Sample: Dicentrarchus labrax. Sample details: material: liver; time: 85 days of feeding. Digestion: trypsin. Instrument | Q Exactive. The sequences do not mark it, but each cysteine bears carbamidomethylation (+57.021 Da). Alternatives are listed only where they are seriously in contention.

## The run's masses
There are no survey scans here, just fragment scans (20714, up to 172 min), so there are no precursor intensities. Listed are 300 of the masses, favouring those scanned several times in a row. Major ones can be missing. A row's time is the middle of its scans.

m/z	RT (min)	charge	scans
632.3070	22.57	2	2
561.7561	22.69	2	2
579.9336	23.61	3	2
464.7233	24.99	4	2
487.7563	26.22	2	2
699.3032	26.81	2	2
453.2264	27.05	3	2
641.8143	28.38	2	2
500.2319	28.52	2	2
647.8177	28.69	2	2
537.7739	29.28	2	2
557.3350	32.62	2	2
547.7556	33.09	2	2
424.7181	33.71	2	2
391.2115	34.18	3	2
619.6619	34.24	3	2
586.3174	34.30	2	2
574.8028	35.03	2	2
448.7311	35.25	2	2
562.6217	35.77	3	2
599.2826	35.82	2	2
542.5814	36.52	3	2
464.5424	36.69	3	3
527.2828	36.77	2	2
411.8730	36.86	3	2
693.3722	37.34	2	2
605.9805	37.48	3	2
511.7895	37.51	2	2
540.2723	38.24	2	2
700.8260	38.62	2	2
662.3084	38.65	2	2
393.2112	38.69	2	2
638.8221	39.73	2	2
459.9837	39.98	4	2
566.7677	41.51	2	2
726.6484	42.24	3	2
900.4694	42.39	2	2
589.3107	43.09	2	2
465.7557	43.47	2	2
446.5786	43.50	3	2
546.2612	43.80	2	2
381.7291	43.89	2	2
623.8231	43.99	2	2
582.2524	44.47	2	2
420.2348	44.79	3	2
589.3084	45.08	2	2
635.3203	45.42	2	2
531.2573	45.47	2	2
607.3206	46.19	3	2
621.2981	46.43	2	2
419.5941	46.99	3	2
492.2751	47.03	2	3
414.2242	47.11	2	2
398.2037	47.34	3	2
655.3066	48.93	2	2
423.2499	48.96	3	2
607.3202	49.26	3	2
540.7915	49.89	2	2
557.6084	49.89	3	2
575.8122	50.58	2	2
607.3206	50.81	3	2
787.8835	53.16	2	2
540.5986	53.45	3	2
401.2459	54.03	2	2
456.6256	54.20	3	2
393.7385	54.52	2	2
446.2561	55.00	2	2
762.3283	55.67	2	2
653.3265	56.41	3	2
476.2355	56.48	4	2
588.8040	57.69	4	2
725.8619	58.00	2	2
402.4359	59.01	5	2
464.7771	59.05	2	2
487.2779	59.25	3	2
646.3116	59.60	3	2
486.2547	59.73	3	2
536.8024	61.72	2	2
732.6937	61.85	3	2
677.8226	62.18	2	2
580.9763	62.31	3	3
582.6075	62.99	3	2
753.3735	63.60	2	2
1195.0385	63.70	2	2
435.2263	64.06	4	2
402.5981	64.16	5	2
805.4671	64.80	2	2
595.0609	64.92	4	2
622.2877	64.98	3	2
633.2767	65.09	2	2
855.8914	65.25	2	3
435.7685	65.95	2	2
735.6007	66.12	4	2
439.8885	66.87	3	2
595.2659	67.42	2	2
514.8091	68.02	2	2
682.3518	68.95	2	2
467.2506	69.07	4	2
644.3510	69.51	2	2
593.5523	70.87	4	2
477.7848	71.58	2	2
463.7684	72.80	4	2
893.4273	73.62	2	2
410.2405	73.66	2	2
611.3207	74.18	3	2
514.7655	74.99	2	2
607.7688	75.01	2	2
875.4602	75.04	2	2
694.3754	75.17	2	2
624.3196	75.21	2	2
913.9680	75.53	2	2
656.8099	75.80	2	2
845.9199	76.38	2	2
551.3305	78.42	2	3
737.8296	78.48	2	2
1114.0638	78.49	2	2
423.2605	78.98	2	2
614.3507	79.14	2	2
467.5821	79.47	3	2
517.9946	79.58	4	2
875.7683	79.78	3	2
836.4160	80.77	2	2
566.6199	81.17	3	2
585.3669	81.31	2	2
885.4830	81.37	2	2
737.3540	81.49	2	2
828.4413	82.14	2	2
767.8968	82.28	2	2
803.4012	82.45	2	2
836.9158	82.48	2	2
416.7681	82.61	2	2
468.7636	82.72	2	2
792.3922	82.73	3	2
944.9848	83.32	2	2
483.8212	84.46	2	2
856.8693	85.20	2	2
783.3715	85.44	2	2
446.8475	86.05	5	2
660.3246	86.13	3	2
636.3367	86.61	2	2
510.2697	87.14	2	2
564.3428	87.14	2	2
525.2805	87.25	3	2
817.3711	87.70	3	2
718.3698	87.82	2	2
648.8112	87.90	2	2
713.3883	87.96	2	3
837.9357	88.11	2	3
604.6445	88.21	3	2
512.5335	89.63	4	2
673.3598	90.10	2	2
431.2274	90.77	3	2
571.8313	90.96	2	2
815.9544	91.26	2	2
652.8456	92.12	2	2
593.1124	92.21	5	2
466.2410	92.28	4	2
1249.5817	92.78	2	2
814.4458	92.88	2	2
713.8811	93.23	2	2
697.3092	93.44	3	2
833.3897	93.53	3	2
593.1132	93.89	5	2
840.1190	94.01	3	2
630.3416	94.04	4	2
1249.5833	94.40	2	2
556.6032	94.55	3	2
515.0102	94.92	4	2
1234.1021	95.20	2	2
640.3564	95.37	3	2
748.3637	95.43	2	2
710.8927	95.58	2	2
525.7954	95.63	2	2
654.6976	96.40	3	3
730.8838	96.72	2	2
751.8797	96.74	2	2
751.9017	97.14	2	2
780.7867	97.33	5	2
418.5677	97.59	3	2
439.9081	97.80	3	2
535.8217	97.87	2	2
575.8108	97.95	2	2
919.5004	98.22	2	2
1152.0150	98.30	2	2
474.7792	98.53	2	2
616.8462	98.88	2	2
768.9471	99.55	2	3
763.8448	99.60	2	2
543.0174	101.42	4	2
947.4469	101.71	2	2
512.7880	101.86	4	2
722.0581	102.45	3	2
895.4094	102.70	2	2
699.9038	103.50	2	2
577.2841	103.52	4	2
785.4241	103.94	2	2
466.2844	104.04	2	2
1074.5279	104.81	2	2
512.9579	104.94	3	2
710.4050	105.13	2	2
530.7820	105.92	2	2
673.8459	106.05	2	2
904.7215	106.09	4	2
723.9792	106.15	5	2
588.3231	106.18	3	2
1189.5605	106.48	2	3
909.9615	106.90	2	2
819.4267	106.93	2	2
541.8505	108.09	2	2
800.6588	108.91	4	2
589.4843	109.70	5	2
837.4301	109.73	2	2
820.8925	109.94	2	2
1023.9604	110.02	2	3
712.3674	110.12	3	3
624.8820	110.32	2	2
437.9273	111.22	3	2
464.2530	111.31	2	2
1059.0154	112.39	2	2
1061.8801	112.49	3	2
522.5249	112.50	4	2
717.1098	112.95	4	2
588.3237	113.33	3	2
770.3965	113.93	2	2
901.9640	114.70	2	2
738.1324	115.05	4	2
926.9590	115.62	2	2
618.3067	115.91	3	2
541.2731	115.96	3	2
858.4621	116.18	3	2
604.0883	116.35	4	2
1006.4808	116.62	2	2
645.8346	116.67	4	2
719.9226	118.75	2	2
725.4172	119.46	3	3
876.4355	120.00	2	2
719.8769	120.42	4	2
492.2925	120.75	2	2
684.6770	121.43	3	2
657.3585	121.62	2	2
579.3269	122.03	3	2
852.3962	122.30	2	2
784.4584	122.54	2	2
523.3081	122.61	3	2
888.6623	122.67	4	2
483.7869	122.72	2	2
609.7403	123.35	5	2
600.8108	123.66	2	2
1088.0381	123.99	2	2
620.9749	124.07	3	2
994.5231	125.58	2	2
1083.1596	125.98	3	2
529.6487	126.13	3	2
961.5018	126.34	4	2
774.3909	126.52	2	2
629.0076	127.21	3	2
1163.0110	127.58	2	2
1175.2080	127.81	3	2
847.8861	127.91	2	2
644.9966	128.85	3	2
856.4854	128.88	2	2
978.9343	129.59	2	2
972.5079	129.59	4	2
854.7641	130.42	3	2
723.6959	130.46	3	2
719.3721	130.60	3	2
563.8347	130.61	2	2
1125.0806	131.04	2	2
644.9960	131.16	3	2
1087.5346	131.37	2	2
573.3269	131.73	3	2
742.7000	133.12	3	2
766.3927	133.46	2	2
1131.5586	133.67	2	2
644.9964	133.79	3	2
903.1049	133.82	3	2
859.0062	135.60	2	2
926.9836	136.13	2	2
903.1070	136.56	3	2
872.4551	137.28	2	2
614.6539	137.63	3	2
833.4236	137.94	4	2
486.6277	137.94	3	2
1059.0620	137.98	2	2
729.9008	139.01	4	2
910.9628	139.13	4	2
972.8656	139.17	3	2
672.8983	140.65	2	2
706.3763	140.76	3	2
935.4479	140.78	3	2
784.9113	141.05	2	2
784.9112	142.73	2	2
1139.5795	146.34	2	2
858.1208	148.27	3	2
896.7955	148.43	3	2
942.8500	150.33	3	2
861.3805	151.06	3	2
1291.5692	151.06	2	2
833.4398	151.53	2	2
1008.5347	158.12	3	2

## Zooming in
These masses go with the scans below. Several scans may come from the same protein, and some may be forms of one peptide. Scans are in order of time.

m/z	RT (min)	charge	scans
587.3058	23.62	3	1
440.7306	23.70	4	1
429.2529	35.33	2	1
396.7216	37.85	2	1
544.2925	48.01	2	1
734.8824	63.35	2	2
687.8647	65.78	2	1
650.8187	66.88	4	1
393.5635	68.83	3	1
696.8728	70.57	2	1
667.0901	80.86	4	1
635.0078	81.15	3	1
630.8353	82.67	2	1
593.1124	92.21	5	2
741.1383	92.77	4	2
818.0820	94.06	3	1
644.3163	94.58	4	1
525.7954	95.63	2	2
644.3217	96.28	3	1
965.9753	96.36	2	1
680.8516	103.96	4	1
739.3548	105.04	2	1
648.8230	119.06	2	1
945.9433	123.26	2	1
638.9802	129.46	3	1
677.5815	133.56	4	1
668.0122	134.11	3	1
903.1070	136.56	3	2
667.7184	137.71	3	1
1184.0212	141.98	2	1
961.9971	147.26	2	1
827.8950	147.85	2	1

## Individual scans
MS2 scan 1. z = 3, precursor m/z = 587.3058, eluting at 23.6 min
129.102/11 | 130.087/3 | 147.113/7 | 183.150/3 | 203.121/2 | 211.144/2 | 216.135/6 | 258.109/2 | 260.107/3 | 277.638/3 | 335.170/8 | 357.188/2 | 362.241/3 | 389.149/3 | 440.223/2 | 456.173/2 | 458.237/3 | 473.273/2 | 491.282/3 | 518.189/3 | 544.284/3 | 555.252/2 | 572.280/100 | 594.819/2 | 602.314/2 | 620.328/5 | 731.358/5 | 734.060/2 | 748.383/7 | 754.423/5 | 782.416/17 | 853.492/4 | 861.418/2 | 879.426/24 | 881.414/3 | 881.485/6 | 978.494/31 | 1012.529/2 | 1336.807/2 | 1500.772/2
Sequences that fit: {"REATNPLVMQEESKK": "99%"}
Fragment ions: 147.113 [y1], 362.241 [y3], 491.282 [y4], 620.328 [y5], 748.383 [y6], 879.426 [y7], 978.494 [y8], 594.819 [y10++], 357.188 [b3], 458.237 [b4], 572.280 [b5], 335.170 [b6++], 782.416 [b7], 881.485 [b8], 1012.529 [b9], 129.102 [y1-H2O], 130.087 [y1-NH3], 473.273 [y4-H2O], 602.314 [y5-H2O], 731.358 [y6-NH3], 861.418 [y7-H2O], 555.252 [b5-NH3], 277.638 [b5-H2O++], 544.284 [a5], 754.423 [a7], 853.492 [a8], 183.150 [PL-CO internal], 211.144 [PL internal], 216.135 [SK internal], 258.109 [QE internal], 260.107 [MQ internal], 389.149 [MQE internal], 518.189 [MQEE internal]

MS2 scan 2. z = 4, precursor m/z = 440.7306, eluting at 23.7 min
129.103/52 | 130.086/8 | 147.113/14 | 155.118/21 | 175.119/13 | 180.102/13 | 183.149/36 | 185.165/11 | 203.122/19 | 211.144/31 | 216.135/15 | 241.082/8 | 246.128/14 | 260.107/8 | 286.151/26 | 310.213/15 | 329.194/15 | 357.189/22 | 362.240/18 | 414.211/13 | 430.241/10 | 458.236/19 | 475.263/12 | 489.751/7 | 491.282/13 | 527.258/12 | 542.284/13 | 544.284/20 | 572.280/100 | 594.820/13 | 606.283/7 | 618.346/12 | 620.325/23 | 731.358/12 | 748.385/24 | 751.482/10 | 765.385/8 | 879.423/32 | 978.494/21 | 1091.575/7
Same neutral mass as scan 1, at another charge and at about the same time. Recurring here: that scan's y1, y3, y4, y5, y6, y7, y8 and y10++.
Sequences that fit: {"REATNPLVMQEESKK": "99%"}
Fragment ions: 147.113 [y1], 362.240 [y3], 491.282 [y4], 620.325 [y5], 748.385 [y6], 879.423 [y7], 978.494 [y8], 489.751 [y8++], 1091.575 [y9], 594.820 [y10++], 286.151 [b2], 357.189 [b3], 458.236 [b4], 572.280 [b5], 129.103 [y1-H2O], 130.086 [y1-NH3], 731.358 [y6-NH3], 765.385 [b7-NH3], 329.194 [a3], 430.241 [a4], 544.284 [a5], 183.149 [PL-CO internal], 211.144 [PL internal], 216.135 [SK internal], 260.107 [MQ internal], 310.213 [PLV internal]

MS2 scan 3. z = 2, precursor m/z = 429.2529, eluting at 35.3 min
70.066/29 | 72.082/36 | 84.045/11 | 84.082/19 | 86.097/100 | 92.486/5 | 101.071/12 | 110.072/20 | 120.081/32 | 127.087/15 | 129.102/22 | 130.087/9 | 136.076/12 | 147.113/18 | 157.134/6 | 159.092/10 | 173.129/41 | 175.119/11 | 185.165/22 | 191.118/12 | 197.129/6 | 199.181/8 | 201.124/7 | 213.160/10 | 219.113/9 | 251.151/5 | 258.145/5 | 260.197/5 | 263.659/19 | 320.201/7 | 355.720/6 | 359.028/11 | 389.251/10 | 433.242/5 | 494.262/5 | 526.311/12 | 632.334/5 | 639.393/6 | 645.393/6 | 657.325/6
Sequences that fit: {"FALHTLR": "99%"}
Fragment ions: 175.119 [y1], 389.251 [y3], 526.311 [y4], 263.659 [y4++], 639.393 [y5], 320.201 [y5++], 355.720 [y6++], 219.113 [b2], 191.118 [a2], 251.151 [LH internal], 86.097 [imm. L/I], 110.072 [imm. H], 120.081 [imm. F]

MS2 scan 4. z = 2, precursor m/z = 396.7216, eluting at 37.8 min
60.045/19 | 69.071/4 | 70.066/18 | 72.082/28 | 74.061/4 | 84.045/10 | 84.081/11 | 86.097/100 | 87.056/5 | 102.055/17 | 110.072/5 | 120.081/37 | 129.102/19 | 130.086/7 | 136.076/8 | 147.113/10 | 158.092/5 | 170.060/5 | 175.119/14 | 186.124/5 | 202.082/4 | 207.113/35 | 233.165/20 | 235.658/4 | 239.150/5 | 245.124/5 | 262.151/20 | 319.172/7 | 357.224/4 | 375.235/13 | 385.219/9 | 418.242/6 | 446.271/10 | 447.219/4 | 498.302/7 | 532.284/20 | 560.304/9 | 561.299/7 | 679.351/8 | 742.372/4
Sequences that fit: {"IFNVGSR": "99%"}
Fragment ions: 175.119 [y1], 262.151 [y2], 319.172 [y3], 418.242 [y4], 532.284 [y5], 679.351 [y6], 158.092 [y1-NH3], 245.124 [y2-NH3], 233.165 [a2], 60.045 [imm. S], 72.082 [imm. V], 86.097 [imm. L/I], 87.056 [imm. N], 120.081 [imm. F]

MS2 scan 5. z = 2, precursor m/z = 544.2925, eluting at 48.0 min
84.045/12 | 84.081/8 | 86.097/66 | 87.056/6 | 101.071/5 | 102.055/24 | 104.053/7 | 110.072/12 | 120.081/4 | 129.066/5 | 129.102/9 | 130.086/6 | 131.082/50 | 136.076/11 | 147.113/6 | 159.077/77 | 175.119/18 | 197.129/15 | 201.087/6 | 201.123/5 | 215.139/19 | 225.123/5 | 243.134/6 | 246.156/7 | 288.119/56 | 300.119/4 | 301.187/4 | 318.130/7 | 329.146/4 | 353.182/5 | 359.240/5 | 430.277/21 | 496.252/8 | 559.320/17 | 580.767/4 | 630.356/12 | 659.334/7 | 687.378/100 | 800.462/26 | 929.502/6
Sequences that fit: {"SAEIGAEALAR": "99%"}
Fragment ions: 175.119 [y1], 246.156 [y2], 359.240 [y3], 430.277 [y4], 559.320 [y5], 630.356 [y6], 687.378 [y7], 800.462 [y8], 929.502 [y9], 159.077 [b2], 288.119 [b3], 131.082 [a2], 101.071 [GA-CO internal], 129.066 [GA internal], 201.087 [AE internal], 215.139 [EI-CO internal], 225.123 [EI-H2O internal], 243.134 [EI internal], 329.146 [GAEA internal], 84.045 [imm. E-H2O], 86.097 [imm. L/I], 102.055 [imm. E]

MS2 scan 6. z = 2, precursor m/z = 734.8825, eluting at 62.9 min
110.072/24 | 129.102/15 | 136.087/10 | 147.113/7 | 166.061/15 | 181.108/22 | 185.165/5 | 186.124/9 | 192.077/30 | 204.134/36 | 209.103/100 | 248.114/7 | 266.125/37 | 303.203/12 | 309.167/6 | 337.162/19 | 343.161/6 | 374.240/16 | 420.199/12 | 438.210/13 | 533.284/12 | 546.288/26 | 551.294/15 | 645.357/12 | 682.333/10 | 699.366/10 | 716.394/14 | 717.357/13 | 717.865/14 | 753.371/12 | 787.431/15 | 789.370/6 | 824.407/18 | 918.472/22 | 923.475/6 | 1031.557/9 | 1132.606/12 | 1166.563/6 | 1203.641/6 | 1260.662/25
Sequences that fit: {"AHGATIMAAVGDAVGK": "99%"}
Fragment ions: 147.113 [y1], 204.134 [y2], 303.203 [y3], 374.240 [y4], 546.288 [y6], 645.357 [y7], 716.394 [y8], 787.431 [y9], 918.472 [y10], 1031.557 [y11], 1132.606 [y12], 1203.641 [y13], 1260.662 [y14], 699.366 [y15++], 209.103 [b2], 266.125 [b3], 337.162 [b4], 438.210 [b5], 551.294 [b6], 682.333 [b7], 753.371 [b8], 824.407 [b9], 923.475 [b10], 1166.563 [b13], 129.102 [y1-H2O], 186.124 [y2-H2O], 248.114 [b3-H2O], 420.199 [b5-H2O], 533.284 [b6-H2O], 181.108 [a2], 309.167 [a4], 343.161 [AVGD internal], 110.072 [imm. H]

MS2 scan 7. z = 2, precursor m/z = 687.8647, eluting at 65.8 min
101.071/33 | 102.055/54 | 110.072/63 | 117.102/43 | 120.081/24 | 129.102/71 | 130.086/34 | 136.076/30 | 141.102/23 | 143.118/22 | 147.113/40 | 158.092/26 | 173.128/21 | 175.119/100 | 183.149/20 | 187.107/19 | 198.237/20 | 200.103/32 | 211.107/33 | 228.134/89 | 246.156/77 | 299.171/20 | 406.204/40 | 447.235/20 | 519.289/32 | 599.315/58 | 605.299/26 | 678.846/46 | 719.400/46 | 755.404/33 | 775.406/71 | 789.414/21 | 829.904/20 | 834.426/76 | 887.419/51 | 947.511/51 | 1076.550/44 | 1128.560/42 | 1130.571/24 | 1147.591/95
Sequences that fit: {"VQAEIDTVIGSSR": "99%"}
Fragment ions: 175.119 [y1], 406.204 [y4], 519.289 [y5], 719.400 [y7], 834.426 [y8], 947.511 [y9], 1076.550 [y10], 1147.591 [y11], 228.134 [b2], 299.171 [b3], 158.092 [y1-NH3], 1130.571 [y11-NH3], 211.107 [b2-NH3], 678.846 [p-H2O++], 200.103 [QA internal], 101.071 [imm. Q], 102.055 [imm. E]

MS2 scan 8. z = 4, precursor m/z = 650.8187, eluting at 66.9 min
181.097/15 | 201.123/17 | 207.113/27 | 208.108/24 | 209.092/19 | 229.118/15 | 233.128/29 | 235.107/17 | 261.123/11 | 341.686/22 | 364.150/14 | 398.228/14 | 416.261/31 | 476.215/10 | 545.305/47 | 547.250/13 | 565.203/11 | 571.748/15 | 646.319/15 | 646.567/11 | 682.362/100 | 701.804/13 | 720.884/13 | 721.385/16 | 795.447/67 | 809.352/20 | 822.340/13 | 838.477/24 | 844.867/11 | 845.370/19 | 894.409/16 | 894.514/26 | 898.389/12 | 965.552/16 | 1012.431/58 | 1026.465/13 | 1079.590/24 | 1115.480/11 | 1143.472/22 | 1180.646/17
Sequences that fit: {"QPSTTDRENMPYTNAVIHEIQR": "90%"}
Fragment ions: 416.261 [y3], 545.305 [y4], 682.362 [y5], 341.686 [y5++], 795.447 [y6], 398.228 [y6++], 894.514 [y7], 965.552 [y8], 1079.590 [y9], 1180.646 [y10], 720.884 [y12++], 208.108 [b2-H2O], 209.092 [b2-NH3], 898.389 [b8-NH3], 1012.431 [b9-NH3], 1143.472 [b10-NH3], 571.748 [b10-H2O++], 701.804 [b12-H2O++], 809.352 [b14-H2O++], 844.867 [b15-H2O++], 845.370 [b15-NH3++], 894.409 [b16-H2O++], 646.319 [p-H2O++++], 646.567 [p-NH3++++], 233.128 [PY-CO internal], 261.123 [PY internal], 476.215 [PYTN internal], 547.250 [PYTNA internal], 721.385 [y12++ isotope]

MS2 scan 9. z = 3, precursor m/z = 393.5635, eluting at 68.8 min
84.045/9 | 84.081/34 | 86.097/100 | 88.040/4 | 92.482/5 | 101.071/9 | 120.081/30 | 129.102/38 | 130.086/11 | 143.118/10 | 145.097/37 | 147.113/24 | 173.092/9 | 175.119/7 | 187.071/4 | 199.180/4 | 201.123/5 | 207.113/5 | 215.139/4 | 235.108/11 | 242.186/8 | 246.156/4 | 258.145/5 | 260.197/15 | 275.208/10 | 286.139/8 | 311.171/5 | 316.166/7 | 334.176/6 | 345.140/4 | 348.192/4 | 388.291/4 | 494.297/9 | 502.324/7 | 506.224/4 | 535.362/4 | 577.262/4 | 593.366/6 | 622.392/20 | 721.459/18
Sequences that fit: {"TADGIVSFLKK": "99%"}
Fragment ions: 147.113 [y1], 275.208 [y2], 388.291 [y3], 535.362 [y4], 622.392 [y5], 721.459 [y6], 173.092 [b2], 345.140 [b4], 129.102 [y1-H2O], 130.086 [y1-NH3], 145.097 [a2], 187.071 [AD internal], 207.113 [SF-CO internal], 235.108 [SF internal], 242.186 [LK internal], 286.139 [DGI internal], 316.166 [VSF-H2O internal], 334.176 [VSF internal], 348.192 [SFL internal], 84.081 [imm. K-NH3], 86.097 [imm. L/I], 88.040 [imm. D], 120.081 [imm. F]

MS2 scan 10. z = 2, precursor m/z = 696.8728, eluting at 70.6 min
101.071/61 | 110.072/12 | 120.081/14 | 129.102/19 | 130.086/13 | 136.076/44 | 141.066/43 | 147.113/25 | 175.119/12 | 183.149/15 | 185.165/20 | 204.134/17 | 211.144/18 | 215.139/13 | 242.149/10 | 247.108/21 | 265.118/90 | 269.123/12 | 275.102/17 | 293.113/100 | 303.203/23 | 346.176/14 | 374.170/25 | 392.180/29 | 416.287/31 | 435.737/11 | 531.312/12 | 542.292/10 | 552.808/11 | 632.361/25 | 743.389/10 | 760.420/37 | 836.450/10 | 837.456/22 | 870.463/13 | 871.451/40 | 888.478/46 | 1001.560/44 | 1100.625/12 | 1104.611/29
Sequences that fit: {"EYVIQQTDLGVK": "99%"}
Fragment ions: 147.113 [y1], 303.203 [y3], 416.287 [y4], 531.312 [y5], 632.361 [y6], 760.420 [y7], 888.478 [y8], 1001.560 [y9], 1100.625 [y10], 293.113 [b2], 392.180 [b3], 129.102 [y1-H2O], 130.086 [y1-NH3], 743.389 [y7-NH3], 870.463 [y8-H2O], 871.451 [y8-NH3], 435.737 [y8-H2O++], 275.102 [b2-H2O], 374.170 [b3-H2O], 265.118 [a2], 242.149 [IQ internal], 101.071 [imm. Q], 136.076 [imm. Y]

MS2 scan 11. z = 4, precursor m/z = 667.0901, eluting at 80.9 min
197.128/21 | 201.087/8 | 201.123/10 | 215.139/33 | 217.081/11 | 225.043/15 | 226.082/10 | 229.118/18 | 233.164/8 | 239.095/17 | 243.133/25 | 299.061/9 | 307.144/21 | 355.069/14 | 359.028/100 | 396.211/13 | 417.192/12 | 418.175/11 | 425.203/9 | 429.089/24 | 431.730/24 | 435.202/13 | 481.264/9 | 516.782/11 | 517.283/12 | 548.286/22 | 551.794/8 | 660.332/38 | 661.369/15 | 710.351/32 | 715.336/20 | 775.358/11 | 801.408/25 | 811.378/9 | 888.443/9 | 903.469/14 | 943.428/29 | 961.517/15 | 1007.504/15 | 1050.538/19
Sequences that fit: {"GRTPLHEAVASGNEPVFNQLLQCK": "90%"}
Fragment ions: 307.144 [y2], 435.202 [y3], 548.286 [y4], 661.369 [y5], 903.469 [y7], 1050.538 [y8], 396.211 [b7++], 431.730 [b8++], 961.517 [b9], 481.264 [b9++], 516.782 [b10++], 710.351 [b14++], 417.192 [y3-H2O], 418.175 [y3-NH3], 517.283 [b10++ isotope]

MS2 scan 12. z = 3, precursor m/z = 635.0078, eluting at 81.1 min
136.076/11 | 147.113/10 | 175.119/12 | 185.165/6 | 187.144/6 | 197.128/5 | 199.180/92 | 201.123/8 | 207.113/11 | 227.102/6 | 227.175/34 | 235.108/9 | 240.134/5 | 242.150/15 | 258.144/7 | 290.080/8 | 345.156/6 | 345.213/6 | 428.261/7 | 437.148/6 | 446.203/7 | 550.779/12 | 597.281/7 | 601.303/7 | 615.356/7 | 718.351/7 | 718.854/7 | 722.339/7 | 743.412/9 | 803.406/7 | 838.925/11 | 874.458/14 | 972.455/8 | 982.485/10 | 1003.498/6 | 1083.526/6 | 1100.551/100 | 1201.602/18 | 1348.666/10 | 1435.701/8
Sequences that fit: {"ILAGLSFTPEMQNRPTK": "99%"}
Fragment ions: 147.113 [y1], 345.213 [y3], 615.356 [y5], 743.412 [y6], 874.458 [y7], 1003.498 [y8], 1100.551 [y9], 550.779 [y9++], 1201.602 [y10], 601.303 [y10++], 1348.666 [y11], 1435.701 [y12], 718.351 [y12++], 803.406 [y14++], 838.925 [y15++], 227.175 [b2], 1083.526 [y9-NH3], 199.180 [a2], 201.123 [LS internal], 207.113 [SF-CO internal], 227.102 [PE internal], 235.108 [SF internal], 240.134 [GLS-H2O internal], 242.150 [LAG internal], 258.144 [GLS internal], 718.854 [y12++ isotope]

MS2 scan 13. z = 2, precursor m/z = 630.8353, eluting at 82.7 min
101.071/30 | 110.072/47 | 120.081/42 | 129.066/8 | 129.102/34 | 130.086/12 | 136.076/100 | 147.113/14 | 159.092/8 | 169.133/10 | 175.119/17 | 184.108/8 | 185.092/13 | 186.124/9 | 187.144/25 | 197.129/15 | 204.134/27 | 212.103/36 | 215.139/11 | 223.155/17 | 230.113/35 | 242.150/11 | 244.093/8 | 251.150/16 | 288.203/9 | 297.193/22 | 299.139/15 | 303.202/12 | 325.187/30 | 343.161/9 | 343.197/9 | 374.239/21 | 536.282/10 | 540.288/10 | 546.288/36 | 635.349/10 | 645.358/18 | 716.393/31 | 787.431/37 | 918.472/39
Compared with scan 6, the neutral mass is about 208.09 Da lighter. Recurring here: that scan's y2, y3, y4, y6, y7, y8, y9 and y10. Shifted by that mass: that scan's b4 to 129.066 (b2 here), b5 to 230.113 (b3 here), b6 to 343.197 (b4 here).
Sequences that fit: {"GATIMAAVGDAVGK": "99%"}
Fragment ions: 147.113 [y1], 204.134 [y2], 303.202 [y3], 374.239 [y4], 546.288 [y6], 645.358 [y7], 716.393 [y8], 787.431 [y9], 918.472 [y10], 129.066 [b2], 230.113 [b3], 343.197 [b4], 129.102 [y1-H2O], 130.086 [y1-NH3], 186.124 [y2-H2O], 212.103 [b3-H2O], 325.187 [b4-H2O], 101.071 [a2], 187.144 [TI-CO internal], 197.129 [TI-H2O internal], 215.139 [TI internal], 242.150 [AAV internal], 244.093 [GDA internal], 343.161 [AVGD internal]

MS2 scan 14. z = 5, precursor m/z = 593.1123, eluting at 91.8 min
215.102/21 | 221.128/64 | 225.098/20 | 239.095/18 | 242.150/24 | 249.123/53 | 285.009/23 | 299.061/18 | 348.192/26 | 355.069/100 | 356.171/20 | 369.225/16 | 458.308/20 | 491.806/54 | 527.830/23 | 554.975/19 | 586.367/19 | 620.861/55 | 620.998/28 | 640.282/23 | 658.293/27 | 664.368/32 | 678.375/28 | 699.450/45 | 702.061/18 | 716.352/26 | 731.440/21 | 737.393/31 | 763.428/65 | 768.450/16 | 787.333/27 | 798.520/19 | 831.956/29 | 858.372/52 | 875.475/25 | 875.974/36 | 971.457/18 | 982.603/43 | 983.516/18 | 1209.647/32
Sequences that fit: {"FAHTNSEALLQSHGIDGEGVILFRPPR": "90%"}
Fragment ions: 369.225 [y3], 527.830 [y9++], 620.861 [y11++], 678.375 [y12++], 763.428 [y14++], 831.956 [y15++], 554.975 [y15+++], 875.475 [y16++], 664.368 [y18+++], 702.061 [y19+++], 356.171 [b3], 658.293 [b6], 787.333 [b7], 858.372 [b8], 971.457 [b9], 768.450 [y6-NH3], 640.282 [b6-H2O], 875.974 [y16++ isotope]

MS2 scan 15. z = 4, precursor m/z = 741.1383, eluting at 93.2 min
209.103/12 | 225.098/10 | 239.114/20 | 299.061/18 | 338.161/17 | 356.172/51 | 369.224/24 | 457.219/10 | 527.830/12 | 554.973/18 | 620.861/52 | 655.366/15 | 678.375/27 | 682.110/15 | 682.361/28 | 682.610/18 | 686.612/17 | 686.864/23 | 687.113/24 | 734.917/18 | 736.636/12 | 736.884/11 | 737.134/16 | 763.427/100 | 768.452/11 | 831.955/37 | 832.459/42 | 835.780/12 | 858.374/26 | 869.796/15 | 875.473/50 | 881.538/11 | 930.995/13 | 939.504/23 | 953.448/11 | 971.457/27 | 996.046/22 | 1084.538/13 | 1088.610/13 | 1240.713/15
Same neutral mass as scan 14, in a different charge state. The peaks in common include that scan's y3, y9++, y11++, y12++, y14++, y15++, y15+++ and y16++.
Sequences that fit: {"FAHTNSEALLQSHGIDGEGVILFRPPR": "99%"}
Fragment ions: 369.224 [y3], 527.830 [y9++], 1240.713 [y11], 620.861 [y11++], 678.375 [y12++], 734.917 [y13++], 763.427 [y14++], 831.955 [y15++], 554.973 [y15+++], 875.473 [y16++], 939.504 [y17++], 996.046 [y18++], 835.780 [y23+++], 686.612 [y25++++], 356.172 [b3], 457.219 [b4], 858.374 [b8], 971.457 [b9], 1084.538 [b10], 655.366 [y5-NH3], 768.452 [y6-NH3], 881.538 [y7-NH3], 930.995 [y17-NH3++], 338.161 [b3-H2O], 953.448 [b9-H2O], 736.636 [p-H2O++++], 736.884 [p-NH3++++], 209.103 [AH internal], 225.098 [SH internal], 239.114 [HT internal], 686.864 [y25++++ isotope], 687.113 [y25++++ 2nd isotope], 737.134 [p-NH3++++ isotope], 832.459 [y15++ isotope]

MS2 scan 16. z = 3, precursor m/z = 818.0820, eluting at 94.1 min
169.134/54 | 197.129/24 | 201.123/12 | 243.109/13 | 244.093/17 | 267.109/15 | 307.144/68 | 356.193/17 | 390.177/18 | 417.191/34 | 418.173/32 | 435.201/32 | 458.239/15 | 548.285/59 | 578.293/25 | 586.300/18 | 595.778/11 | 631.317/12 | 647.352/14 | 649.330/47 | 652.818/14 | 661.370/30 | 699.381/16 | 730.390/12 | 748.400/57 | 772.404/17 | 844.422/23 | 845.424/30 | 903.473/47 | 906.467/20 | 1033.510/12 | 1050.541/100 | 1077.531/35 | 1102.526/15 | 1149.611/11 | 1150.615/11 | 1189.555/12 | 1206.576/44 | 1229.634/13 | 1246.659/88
Relative to scan 11, this peptide measures about 213.11 Da lighter. Recurring here: scan 11's y2, y3, y4, y5, y7 and y8. Moved by the same mass: scan 11's b9 to 748.400 (b7 here).
Sequences that fit: {"TPLHEAVASGNEPVFNQLLQCK": "99%"}
Fragment ions: 307.144 [y2], 435.201 [y3], 548.285 [y4], 661.370 [y5], 903.473 [y7], 1050.541 [y8], 1149.611 [y9], 1246.659 [y10], 578.293 [b5], 649.330 [b6], 748.400 [b7], 906.467 [b9], 1077.531 [b11], 1206.576 [b12], 417.191 [y3-H2O], 418.173 [y3-NH3], 772.404 [y6-NH3], 1033.510 [y8-NH3], 1229.634 [y10-NH3], 631.317 [b6-H2O], 730.390 [b7-H2O], 1189.555 [b12-NH3], 169.134 [PV-CO internal], 197.129 [PV internal], 243.109 [NQ internal], 244.093 [NE internal], 267.109 [HE internal], 356.193 [NQL internal], 390.177 [FNQ internal], 458.239 [PVFN internal], 586.300 [PVFNQ internal], 647.352 [PLHEAV internal], 699.381 [PVFNQL internal], 1150.615 [y9 isotope]

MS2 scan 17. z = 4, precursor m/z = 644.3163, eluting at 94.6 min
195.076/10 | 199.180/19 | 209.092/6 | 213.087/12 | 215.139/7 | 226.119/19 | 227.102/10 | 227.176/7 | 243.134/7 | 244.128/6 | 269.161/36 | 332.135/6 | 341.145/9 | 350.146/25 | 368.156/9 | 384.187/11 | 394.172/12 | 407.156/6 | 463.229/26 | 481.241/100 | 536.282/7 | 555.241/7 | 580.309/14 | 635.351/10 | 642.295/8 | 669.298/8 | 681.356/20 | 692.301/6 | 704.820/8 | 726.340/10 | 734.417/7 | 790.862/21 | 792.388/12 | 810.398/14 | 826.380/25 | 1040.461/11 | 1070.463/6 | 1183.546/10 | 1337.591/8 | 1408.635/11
Sequences that fit: {"DKPENVDVDRDPAEALETVPDHI": "99%"}
Fragment ions: 269.161 [y2], 384.187 [y3], 481.241 [y4], 580.309 [y5], 681.356 [y6], 810.398 [y7], 244.128 [b2], 642.295 [b11++], 726.340 [b13++], 790.862 [b14++], 826.380 [b15++], 463.229 [y4-H2O], 792.388 [y7-H2O], 226.119 [b2-H2O], 227.102 [b2-NH3], 213.087 [DP internal], 215.139 [LE-CO internal], 243.134 [LE internal], 341.145 [PEN internal], 350.146 [PDH internal], 555.241 [PENVD internal]

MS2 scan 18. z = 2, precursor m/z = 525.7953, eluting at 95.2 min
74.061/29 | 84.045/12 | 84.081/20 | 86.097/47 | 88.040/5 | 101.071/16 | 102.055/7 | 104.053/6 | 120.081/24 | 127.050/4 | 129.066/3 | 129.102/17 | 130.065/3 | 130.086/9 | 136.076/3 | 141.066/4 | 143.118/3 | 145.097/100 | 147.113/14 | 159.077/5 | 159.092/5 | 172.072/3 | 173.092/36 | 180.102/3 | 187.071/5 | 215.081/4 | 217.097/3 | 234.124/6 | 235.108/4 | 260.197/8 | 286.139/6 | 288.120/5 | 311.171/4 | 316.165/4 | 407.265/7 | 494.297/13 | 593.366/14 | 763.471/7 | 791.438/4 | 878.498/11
Relative to scan 9, the neutral mass is about 128.09 Da lighter. Shared peaks include that scan's b2 and y1. Moved by the same mass: that scan's y3 to 260.197 (y2 here), y4 to 407.265 (y3 here), y5 to 494.297 (y4 here), y6 to 593.366 (y5 here).
Sequences that fit: {"TADGIVSFLK": "99%"}
Fragment ions: 147.113 [y1], 260.197 [y2], 407.265 [y3], 494.297 [y4], 593.366 [y5], 763.471 [y7], 878.498 [y8], 173.092 [b2], 288.120 [b3], 129.102 [y1-H2O], 130.086 [y1-NH3], 74.061 [a1], 145.097 [a2], 159.077 [AD-CO internal], 187.071 [AD internal], 217.097 [SF-H2O internal], 235.108 [SF internal], 286.139 [DGI internal], 84.081 [imm. K-NH3], 86.097 [imm. L/I], 88.040 [imm. D], 120.081 [imm. F]

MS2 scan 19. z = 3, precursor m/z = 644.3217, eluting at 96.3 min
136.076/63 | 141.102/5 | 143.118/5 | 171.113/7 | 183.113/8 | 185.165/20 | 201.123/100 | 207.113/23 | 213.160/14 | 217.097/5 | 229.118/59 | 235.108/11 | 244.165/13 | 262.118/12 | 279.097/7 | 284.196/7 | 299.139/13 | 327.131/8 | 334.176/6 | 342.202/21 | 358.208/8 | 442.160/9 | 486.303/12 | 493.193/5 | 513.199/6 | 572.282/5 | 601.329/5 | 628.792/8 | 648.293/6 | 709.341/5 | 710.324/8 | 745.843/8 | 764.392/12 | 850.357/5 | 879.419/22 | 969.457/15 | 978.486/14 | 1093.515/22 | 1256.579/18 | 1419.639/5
Sequences that fit: {"DLLVAYYDVDYDKNPK": "99%"}
Fragment ions: 244.165 [y2], 358.208 [y3], 486.303 [y4], 601.329 [y5], 764.392 [y6], 879.419 [y7], 978.486 [y8], 1093.515 [y9], 1256.579 [y10], 628.792 [y10++], 1419.639 [y11], 710.324 [y11++], 745.843 [y12++], 229.118 [b2], 342.202 [b3], 201.123 [a2], 143.118 [VA-CO internal], 171.113 [VA internal], 185.165 [LV-CO internal], 207.113 [AY-CO internal], 213.160 [LV internal], 235.108 [AY internal], 279.097 [YD internal], 284.196 [LVA internal], 299.139 [YY-CO internal], 327.131 [YY internal], 334.176 [VAY internal], 442.160 [YYD internal], 493.193 [YDVD internal], 513.199 [AYYD internal], 136.076 [imm. Y]

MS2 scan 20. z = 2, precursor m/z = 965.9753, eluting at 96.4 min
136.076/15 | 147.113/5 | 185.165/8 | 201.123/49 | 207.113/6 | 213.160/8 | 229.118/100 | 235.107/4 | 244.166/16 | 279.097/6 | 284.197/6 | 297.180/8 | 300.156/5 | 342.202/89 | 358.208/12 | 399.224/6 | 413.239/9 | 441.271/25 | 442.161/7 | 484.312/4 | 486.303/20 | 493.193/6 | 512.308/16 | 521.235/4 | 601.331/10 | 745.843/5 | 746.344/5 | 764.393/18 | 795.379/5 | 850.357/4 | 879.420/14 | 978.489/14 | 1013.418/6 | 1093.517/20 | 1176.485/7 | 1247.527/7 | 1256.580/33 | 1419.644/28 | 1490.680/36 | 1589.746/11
The same neutral mass as scan 19, at another charge and at about the same time. Recurring here: that scan's y5, y6, y7, y8, y9, y10, y11 and y12++.
Sequences that fit: {"DLLVAYYDVDYDKNPK": "99%"}
Fragment ions: 147.113 [y1], 244.166 [y2], 358.208 [y3], 486.303 [y4], 601.331 [y5], 764.393 [y6], 879.420 [y7], 978.489 [y8], 1093.517 [y9], 1256.580 [y10], 1419.644 [y11], 1490.680 [y12], 745.843 [y12++], 1589.746 [y13], 795.379 [y13++], 229.118 [b2], 342.202 [b3], 441.271 [b4], 512.308 [b5], 201.123 [a2], 484.312 [a5], 185.165 [LV-CO internal], 207.113 [AY-CO internal], 213.160 [LV internal], 235.107 [AY internal], 279.097 [YD internal], 284.197 [LVA internal], 442.161 [YYD internal], 493.193 [YDVD internal], 521.235 [YDKN internal], 136.076 [imm. Y], 746.344 [y12++ isotope]

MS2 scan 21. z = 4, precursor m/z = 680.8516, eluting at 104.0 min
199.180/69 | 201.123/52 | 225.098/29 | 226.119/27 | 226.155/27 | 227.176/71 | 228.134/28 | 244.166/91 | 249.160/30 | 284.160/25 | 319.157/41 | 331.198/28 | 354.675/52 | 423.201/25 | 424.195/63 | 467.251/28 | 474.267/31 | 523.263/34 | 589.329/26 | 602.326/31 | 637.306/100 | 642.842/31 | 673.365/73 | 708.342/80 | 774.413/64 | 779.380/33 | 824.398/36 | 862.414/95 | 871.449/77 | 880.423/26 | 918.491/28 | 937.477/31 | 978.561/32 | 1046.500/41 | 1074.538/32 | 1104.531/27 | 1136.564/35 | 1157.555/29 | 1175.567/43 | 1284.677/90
Sequences that fit: {"HSAQVNAATVGAVETPLHLVCSFSPK": "99%"}
Fragment ions: 244.166 [y2], 331.198 [y3], 824.398 [y7], 937.477 [y8], 1074.538 [y9], 1284.677 [y11], 642.842 [y11++], 871.449 [y16++], 225.098 [b2], 424.195 [b4], 523.263 [b5], 637.306 [b6], 319.157 [b6++], 708.342 [b7], 354.675 [b7++], 779.380 [b8], 880.423 [b9], 226.155 [y2-H2O], 862.414 [b9-H2O], 201.123 [TV internal], 228.134 [QV internal]

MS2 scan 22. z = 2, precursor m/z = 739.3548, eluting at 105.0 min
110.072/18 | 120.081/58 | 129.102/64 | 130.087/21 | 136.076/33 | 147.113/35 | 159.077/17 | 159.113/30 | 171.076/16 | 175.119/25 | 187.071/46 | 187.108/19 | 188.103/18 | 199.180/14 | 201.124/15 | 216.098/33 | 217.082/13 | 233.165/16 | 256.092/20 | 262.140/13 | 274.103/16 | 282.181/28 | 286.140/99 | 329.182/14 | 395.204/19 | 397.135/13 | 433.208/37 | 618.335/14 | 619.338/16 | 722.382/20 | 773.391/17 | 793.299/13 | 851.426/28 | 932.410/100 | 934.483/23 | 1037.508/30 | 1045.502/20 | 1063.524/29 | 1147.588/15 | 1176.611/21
Sequences that fit: {"DAVFIPSGWDNEK": "90%"}
Fragment ions: 147.113 [y1], 932.410 [y8], 1045.502 [y9], 187.071 [b2], 286.140 [b3], 433.208 [b4], 129.102 [y1-H2O], 130.087 [y1-NH3], 159.077 [a2], 120.081 [imm. F]

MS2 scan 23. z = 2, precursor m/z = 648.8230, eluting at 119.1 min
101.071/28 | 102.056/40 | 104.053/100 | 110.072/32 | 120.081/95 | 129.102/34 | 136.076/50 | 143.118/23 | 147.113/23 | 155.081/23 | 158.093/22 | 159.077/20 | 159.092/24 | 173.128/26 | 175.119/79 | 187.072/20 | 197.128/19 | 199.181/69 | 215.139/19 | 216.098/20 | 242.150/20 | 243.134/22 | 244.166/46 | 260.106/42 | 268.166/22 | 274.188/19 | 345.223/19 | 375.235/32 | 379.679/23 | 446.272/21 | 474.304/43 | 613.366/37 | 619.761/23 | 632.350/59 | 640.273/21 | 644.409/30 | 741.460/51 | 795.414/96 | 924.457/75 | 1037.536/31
Sequences that fit: {"AGMLEYWTGLR": "99%"}
Fragment ions: 175.119 [y1], 345.223 [y3], 446.272 [y4], 632.350 [y5], 795.414 [y6], 924.457 [y7], 1037.536 [y8], 260.106 [b3], 158.093 [y1-NH3], 101.071 [a2], 159.077 [TG internal], 215.139 [LE-CO internal], 243.134 [LE internal], 102.056 [imm. E], 104.053 [imm. M], 136.076 [imm. Y], 159.092 [imm. W]

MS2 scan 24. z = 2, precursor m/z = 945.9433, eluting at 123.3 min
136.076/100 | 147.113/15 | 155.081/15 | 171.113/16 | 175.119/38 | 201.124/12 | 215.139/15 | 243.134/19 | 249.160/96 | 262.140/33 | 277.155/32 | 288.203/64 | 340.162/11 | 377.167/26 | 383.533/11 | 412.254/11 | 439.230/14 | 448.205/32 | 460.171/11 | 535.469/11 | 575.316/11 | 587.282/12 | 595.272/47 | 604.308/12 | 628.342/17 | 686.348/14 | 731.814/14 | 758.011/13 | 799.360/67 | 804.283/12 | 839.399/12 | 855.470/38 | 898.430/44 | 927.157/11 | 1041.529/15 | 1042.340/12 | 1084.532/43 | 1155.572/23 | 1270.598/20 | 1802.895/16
Sequences that fit: {"YITDQDASVVGFFADDK": "99%"}
Fragment ions: 147.113 [y1], 262.140 [y2], 377.167 [y3], 448.205 [y4], 595.272 [y5], 799.360 [y7], 898.430 [y8], 1084.532 [y10], 1155.572 [y11], 1270.598 [y12], 277.155 [b2], 249.160 [a2], 215.139 [IT internal], 460.171 [TDQD internal], 136.076 [imm. Y]

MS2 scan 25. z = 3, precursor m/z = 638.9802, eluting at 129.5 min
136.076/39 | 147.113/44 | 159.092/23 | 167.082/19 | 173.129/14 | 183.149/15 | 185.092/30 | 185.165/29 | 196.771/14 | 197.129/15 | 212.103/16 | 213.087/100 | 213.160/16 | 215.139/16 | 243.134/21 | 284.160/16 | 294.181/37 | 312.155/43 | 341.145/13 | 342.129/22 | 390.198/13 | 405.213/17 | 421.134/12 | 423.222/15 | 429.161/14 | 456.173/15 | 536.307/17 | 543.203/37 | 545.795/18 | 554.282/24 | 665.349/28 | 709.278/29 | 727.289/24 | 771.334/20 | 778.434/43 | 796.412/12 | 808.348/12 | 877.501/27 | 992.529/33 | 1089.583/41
Sequences that fit: {"NPEDSPSVPDVLEIEFK": "99%"}
Fragment ions: 147.113 [y1], 294.181 [y2], 423.222 [y3], 536.307 [y4], 665.349 [y5], 778.434 [y6], 877.501 [y7], 992.529 [y8], 1089.583 [y9], 212.103 [b2], 341.145 [b3], 456.173 [b4], 543.203 [b5], 727.289 [b7], 405.213 [y3-H2O], 709.278 [b7-H2O], 808.348 [b8-H2O], 167.082 [SP-H2O internal], 185.092 [SP internal], 185.165 [VL-CO internal], 197.129 [VP internal], 213.087 [PD internal], 213.160 [VL internal], 215.139 [LE-CO internal], 243.134 [LE internal], 284.160 [PSV internal], 312.155 [VPD internal], 342.129 [PED internal], 429.161 [PEDS internal], 554.282 [PDVLE internal]

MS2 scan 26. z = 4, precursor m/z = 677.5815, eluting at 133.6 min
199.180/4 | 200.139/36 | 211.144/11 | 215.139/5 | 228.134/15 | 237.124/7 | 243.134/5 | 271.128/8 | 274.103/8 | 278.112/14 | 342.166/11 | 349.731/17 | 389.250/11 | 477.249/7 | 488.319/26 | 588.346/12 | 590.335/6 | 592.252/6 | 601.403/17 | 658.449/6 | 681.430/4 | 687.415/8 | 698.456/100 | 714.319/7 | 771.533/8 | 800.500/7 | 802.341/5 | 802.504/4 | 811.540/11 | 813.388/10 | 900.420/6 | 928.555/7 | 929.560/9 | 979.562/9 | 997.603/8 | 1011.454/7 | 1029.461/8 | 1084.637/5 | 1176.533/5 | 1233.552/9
Sequences that fit: {"NIFSHDVSEFGMDGSSGELPLVTIR": "99%"}
Fragment ions: 389.250 [y3], 488.319 [y4], 601.403 [y5], 698.456 [y6], 349.731 [y6++], 811.540 [y7], 997.603 [y9], 1084.637 [y10], 228.134 [b2], 714.319 [b6], 813.388 [b7], 900.420 [b8], 1029.461 [b9], 1176.533 [b10], 1233.552 [b11], 681.430 [y6-NH3], 1011.454 [b9-H2O], 200.139 [a2], 211.144 [LP internal], 215.139 [TI internal], 243.134 [EL internal], 274.103 [SGE internal]

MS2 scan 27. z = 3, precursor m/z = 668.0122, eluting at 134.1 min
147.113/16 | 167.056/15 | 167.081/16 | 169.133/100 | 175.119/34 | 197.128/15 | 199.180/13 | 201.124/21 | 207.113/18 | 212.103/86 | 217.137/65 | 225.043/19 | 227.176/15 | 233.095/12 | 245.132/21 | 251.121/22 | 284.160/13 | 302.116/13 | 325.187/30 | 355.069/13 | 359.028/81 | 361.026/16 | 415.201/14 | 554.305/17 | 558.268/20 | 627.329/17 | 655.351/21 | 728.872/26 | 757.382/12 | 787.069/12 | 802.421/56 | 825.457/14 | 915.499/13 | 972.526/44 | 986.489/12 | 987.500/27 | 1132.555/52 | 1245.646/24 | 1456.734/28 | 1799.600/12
Sequences that fit: {"LMTSLPNLCGIFTHLER": "99%"}
Fragment ions: 175.119 [y1], 554.305 [y4], 655.351 [y5], 802.421 [y6], 915.499 [y7], 972.526 [y8], 1132.555 [y9], 1245.646 [y10], 1456.734 [y12], 728.872 [y12++], 245.132 [b2], 558.268 [y9-NH3++], 415.201 [b4-H2O], 217.137 [a2], 201.124 [SL internal], 212.103 [PN internal], 233.095 [MT internal], 325.187 [LPN internal]

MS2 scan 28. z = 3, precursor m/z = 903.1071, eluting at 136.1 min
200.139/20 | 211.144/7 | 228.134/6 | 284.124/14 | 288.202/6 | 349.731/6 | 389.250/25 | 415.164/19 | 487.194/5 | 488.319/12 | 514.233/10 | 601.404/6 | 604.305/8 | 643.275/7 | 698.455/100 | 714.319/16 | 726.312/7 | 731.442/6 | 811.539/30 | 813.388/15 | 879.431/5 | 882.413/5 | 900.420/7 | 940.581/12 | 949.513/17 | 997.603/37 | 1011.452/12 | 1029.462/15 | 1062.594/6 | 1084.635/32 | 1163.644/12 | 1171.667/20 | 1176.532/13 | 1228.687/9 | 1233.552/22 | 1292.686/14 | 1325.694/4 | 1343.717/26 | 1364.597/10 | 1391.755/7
Same neutral mass as scan 26, in a different charge state, but 3 min later. Recurring here: that scan's y3, y4, y5, y6, y6++, y7, y9 and y10.
Sequences that fit: {"NIFSHDVSEFGMDGSSGELPLVTIR": "99%"}
Fragment ions: 288.202 [y2], 389.250 [y3], 488.319 [y4], 601.404 [y5], 698.455 [y6], 349.731 [y6++], 811.539 [y7], 940.581 [y8], 997.603 [y9], 1084.635 [y10], 1171.667 [y11], 1228.687 [y12], 1343.717 [y13], 228.134 [b2], 714.319 [b6], 813.388 [b7], 900.420 [b8], 1029.462 [b9], 1176.532 [b10], 1233.552 [b11], 1364.597 [b12], 1325.694 [y13-H2O], 882.413 [b8-H2O], 1011.452 [b9-H2O], 200.139 [a2], 211.144 [LP internal], 487.194 [FSHD internal]

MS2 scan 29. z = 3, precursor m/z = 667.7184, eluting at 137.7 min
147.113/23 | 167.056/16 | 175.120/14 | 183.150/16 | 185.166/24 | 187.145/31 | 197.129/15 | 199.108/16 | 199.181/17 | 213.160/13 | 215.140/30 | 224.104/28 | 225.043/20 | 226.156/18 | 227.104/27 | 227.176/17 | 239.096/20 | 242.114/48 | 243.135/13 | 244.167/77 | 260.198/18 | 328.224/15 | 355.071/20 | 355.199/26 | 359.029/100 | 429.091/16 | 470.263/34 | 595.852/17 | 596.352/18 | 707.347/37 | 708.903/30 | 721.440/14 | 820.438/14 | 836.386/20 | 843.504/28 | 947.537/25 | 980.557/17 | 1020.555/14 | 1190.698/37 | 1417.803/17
Sequences that fit: {"GTTLLVPEPLHFLLPEPK": "90%"}
Fragment ions: 147.113 [y1], 244.167 [y2], 470.263 [y4], 843.504 [y7], 980.557 [y8], 1190.698 [y10], 595.852 [y10++], 708.903 [y12++], 226.156 [y2-H2O], 242.114 [b3-H2O], 355.199 [b4-H2O], 328.224 [TLL internal], 721.440 [PLHFLL internal], 596.352 [y10++ isotope]

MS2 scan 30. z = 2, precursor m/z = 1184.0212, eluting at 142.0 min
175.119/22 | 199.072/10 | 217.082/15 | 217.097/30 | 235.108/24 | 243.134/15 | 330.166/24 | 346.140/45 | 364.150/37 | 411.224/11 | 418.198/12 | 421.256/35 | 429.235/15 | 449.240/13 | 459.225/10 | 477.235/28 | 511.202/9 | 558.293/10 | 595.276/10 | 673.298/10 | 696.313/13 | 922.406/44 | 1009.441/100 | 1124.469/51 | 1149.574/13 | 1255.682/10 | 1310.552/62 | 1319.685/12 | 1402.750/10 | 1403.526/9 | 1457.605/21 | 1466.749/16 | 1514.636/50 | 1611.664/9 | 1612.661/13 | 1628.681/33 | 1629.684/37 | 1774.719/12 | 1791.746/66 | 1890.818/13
Sequences that fit: {"FSELVYNGFWDSPECDFVR": "99%"}
Fragment ions: 175.119 [y1], 421.256 [y3], 696.313 [y5], 922.406 [y7], 1009.441 [y8], 1124.469 [y9], 1310.552 [y10], 1457.605 [y11], 1514.636 [y12], 1628.681 [y13], 1791.746 [y14], 1890.818 [y15], 235.108 [b2], 364.150 [b3], 477.235 [b4], 1611.664 [y13-NH3], 1774.719 [y14-NH3], 217.097 [b2-H2O], 346.140 [b3-H2O], 459.225 [b4-H2O], 558.293 [b5-H2O], 449.240 [a4], 199.072 [SE-H2O internal], 217.082 [SE internal], 243.134 [EL internal], 330.166 [SEL internal], 429.235 [SELV internal], 1612.661 [y13-NH3 isotope], 1629.684 [y13 isotope]

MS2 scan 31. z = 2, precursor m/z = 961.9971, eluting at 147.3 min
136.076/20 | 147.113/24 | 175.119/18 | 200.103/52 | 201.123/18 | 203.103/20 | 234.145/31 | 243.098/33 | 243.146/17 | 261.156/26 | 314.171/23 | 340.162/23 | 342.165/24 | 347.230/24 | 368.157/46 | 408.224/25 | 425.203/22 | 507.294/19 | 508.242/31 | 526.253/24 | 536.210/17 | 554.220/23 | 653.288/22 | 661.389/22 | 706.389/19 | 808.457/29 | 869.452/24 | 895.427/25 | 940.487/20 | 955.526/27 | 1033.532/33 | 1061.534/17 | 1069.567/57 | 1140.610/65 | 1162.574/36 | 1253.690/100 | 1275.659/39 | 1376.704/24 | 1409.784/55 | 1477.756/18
Sequences that fit: {"AGAANEGVLANFFNSLLSK": "90%"}
Fragment ions: 147.113 [y1], 234.145 [y2], 347.230 [y3], 661.389 [y6], 808.457 [y7], 955.526 [y8], 1069.567 [y9], 1140.610 [y10], 1253.690 [y11], 1409.784 [y13], 200.103 [b3], 368.157 [b5-NH3], 554.220 [b7-NH3], 653.288 [b8-NH3], 201.123 [SL internal]

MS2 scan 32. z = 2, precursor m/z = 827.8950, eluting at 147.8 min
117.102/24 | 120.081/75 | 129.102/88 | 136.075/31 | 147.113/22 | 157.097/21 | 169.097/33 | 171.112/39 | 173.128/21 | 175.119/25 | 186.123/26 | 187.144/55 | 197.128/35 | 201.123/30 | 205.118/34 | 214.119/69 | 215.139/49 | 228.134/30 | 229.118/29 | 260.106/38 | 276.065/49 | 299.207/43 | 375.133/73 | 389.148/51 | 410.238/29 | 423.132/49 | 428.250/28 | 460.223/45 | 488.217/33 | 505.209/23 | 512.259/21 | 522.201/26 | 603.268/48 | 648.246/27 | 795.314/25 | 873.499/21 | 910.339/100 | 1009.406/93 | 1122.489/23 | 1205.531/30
Sequences that fit: {"VCDICFDVLTLGGVS": "99%"}
Fragment ions: 205.118 [y2], 260.106 [b2], 375.133 [b3], 488.217 [b4], 648.246 [b5], 795.314 [b6], 910.339 [b7], 1009.406 [b8], 1122.489 [b9], 1205.531 [b10-H2O], 460.223 [a4], 214.119 [GGV internal], 228.134 [LGG internal], 389.148 [CDI internal], 423.132 [CFD internal], 522.201 [CFDV internal], 120.081 [imm. F]

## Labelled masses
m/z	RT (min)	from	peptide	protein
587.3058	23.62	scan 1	REATNPLVMQEESKK	pdia3
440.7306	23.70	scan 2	REATNPLVMQEESKK	pdia3
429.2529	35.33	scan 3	FALHTLR	Cytochrome P450 2J6 (A0A8C4HDW7)
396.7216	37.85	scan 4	IFNVGSR	6-phosphofructo-2-kinase domain-containing protein (A0A8P4FVF3)
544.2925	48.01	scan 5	SAEIGAEALAR	Globin domain-containing protein (A0A8P4KR17)
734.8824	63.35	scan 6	AHGATIMAAVGDAVGK	Globin domain-containing protein (A0A8P4KR17)
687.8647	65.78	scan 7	VQAEIDTVIGSSR	Cytochrome P450 2J6 (A0A8C4HDW7)
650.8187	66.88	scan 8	QPSTTDRENMPYTNAVIHEIQR	Cytochrome P450 2J6 (A0A8C4HDW7)
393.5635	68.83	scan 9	TADGIVSFLKK	pdia3
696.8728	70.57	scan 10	EYVIQQTDLGVK	cpvl
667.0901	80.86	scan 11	GRTPLHEAVASGNEPVFNQLLQCK	ankfy1
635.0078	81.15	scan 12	ILAGLSFTPEMQNRPTK	abcf1
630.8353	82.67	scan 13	GATIMAAVGDAVGK	Globin domain-containing protein (A0A8P4KR17)
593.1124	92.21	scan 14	FAHTNSEALLQSHGIDGEGVILFRPPR	pdia3
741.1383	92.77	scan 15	FAHTNSEALLQSHGIDGEGVILFRPPR	pdia3
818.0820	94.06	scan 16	TPLHEAVASGNEPVFNQLLQCK	ankfy1
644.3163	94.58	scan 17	DKPENVDVDRDPAEALETVPDHI	6-phosphofructo-2-kinase domain-containing protein (A0A8P4FVF3)
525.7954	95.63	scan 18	TADGIVSFLK	pdia3
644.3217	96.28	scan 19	DLLVAYYDVDYDKNPK	pdia3
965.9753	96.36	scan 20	DLLVAYYDVDYDKNPK	pdia3
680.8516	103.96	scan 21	HSAQVNAATVGAVETPLHLVCSFSPK	ankfy1
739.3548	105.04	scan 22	DAVFIPSGWDNEK	Dynein light intermediate chain (A0A8P4KMQ0)
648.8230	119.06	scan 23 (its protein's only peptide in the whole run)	AGMLEYWTGLR	peptidylprolyl isomerase (A0A8P4GMZ3) (rests on one peptide)
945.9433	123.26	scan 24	YITDQDASVVGFFADDK	pdia3
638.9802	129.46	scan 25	NPEDSPSVPDVLEIEFK	ASS
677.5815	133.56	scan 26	NIFSHDVSEFGMDGSSGELPLVTIR	pdia3
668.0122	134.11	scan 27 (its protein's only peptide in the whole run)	LMTSLPNLCGIFTHLER	qkia (rests on one peptide)
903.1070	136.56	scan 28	NIFSHDVSEFGMDGSSGELPLVTIR	pdia3
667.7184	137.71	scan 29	GTTLLVPEPLHFLLPEPK	ufsp2
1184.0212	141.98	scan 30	FSELVYNGFWDSPECDFVR	ASS
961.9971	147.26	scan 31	AGAANEGVLANFFNSLLSK	Dynein light intermediate chain (A0A8P4KMQ0)
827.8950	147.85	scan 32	VCDICFDVLTLGGVS	ankfy1

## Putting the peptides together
- Scans 1, 2, 9, 14, 15, 18, 19, 20, 24, 26 and 28: 7 peptides of Protein disulfide-isomerase (pdia3, A0A8C4DMZ4). These scans cover residues 117-127, 145-161, 181-207, 256-271, 302-326 and 479-493 of its 508 residues.
- Scans 3, 7 and 8: 3 peptides of Cytochrome P450 2J6 (A0A8C4HDW7). These scans cover residues 140-146 and 336-370 of its 501 residues.
- Scans 4 and 17: 2 peptides of 6-phosphofructo-2-kinase domain-containing protein (LOC127377953, A0A8P4FVF3). These scans cover residues 219-225 and 448-470 of its 470 residues.
- Scans 5, 6 and 13: 3 peptides of Globin domain-containing protein (LOC127357144, A0A8P4KR17). These scans cover residues 36-46 and 73-88 of its 157 residues.
- Scans 11, 16, 21 and 32: 4 peptides of Ankyrin repeat and FYVE domain containing 1 (ankfy1, A0A8C4E7S8). These scans cover residues 314-339, 370-393 and 1150-1164 of its 1164 residues.
- Scans 22 and 31: 2 peptides of Dynein light intermediate chain (A0A8P4KMQ0). These scans cover residues 297-309 and 413-431 of its 518 residues.
- Scans 25 and 30: 2 peptides of Argininosuccinate synthase (ASS, A0A162BRL2). These scans cover residues 212-228 and 317-335 of its 413 residues.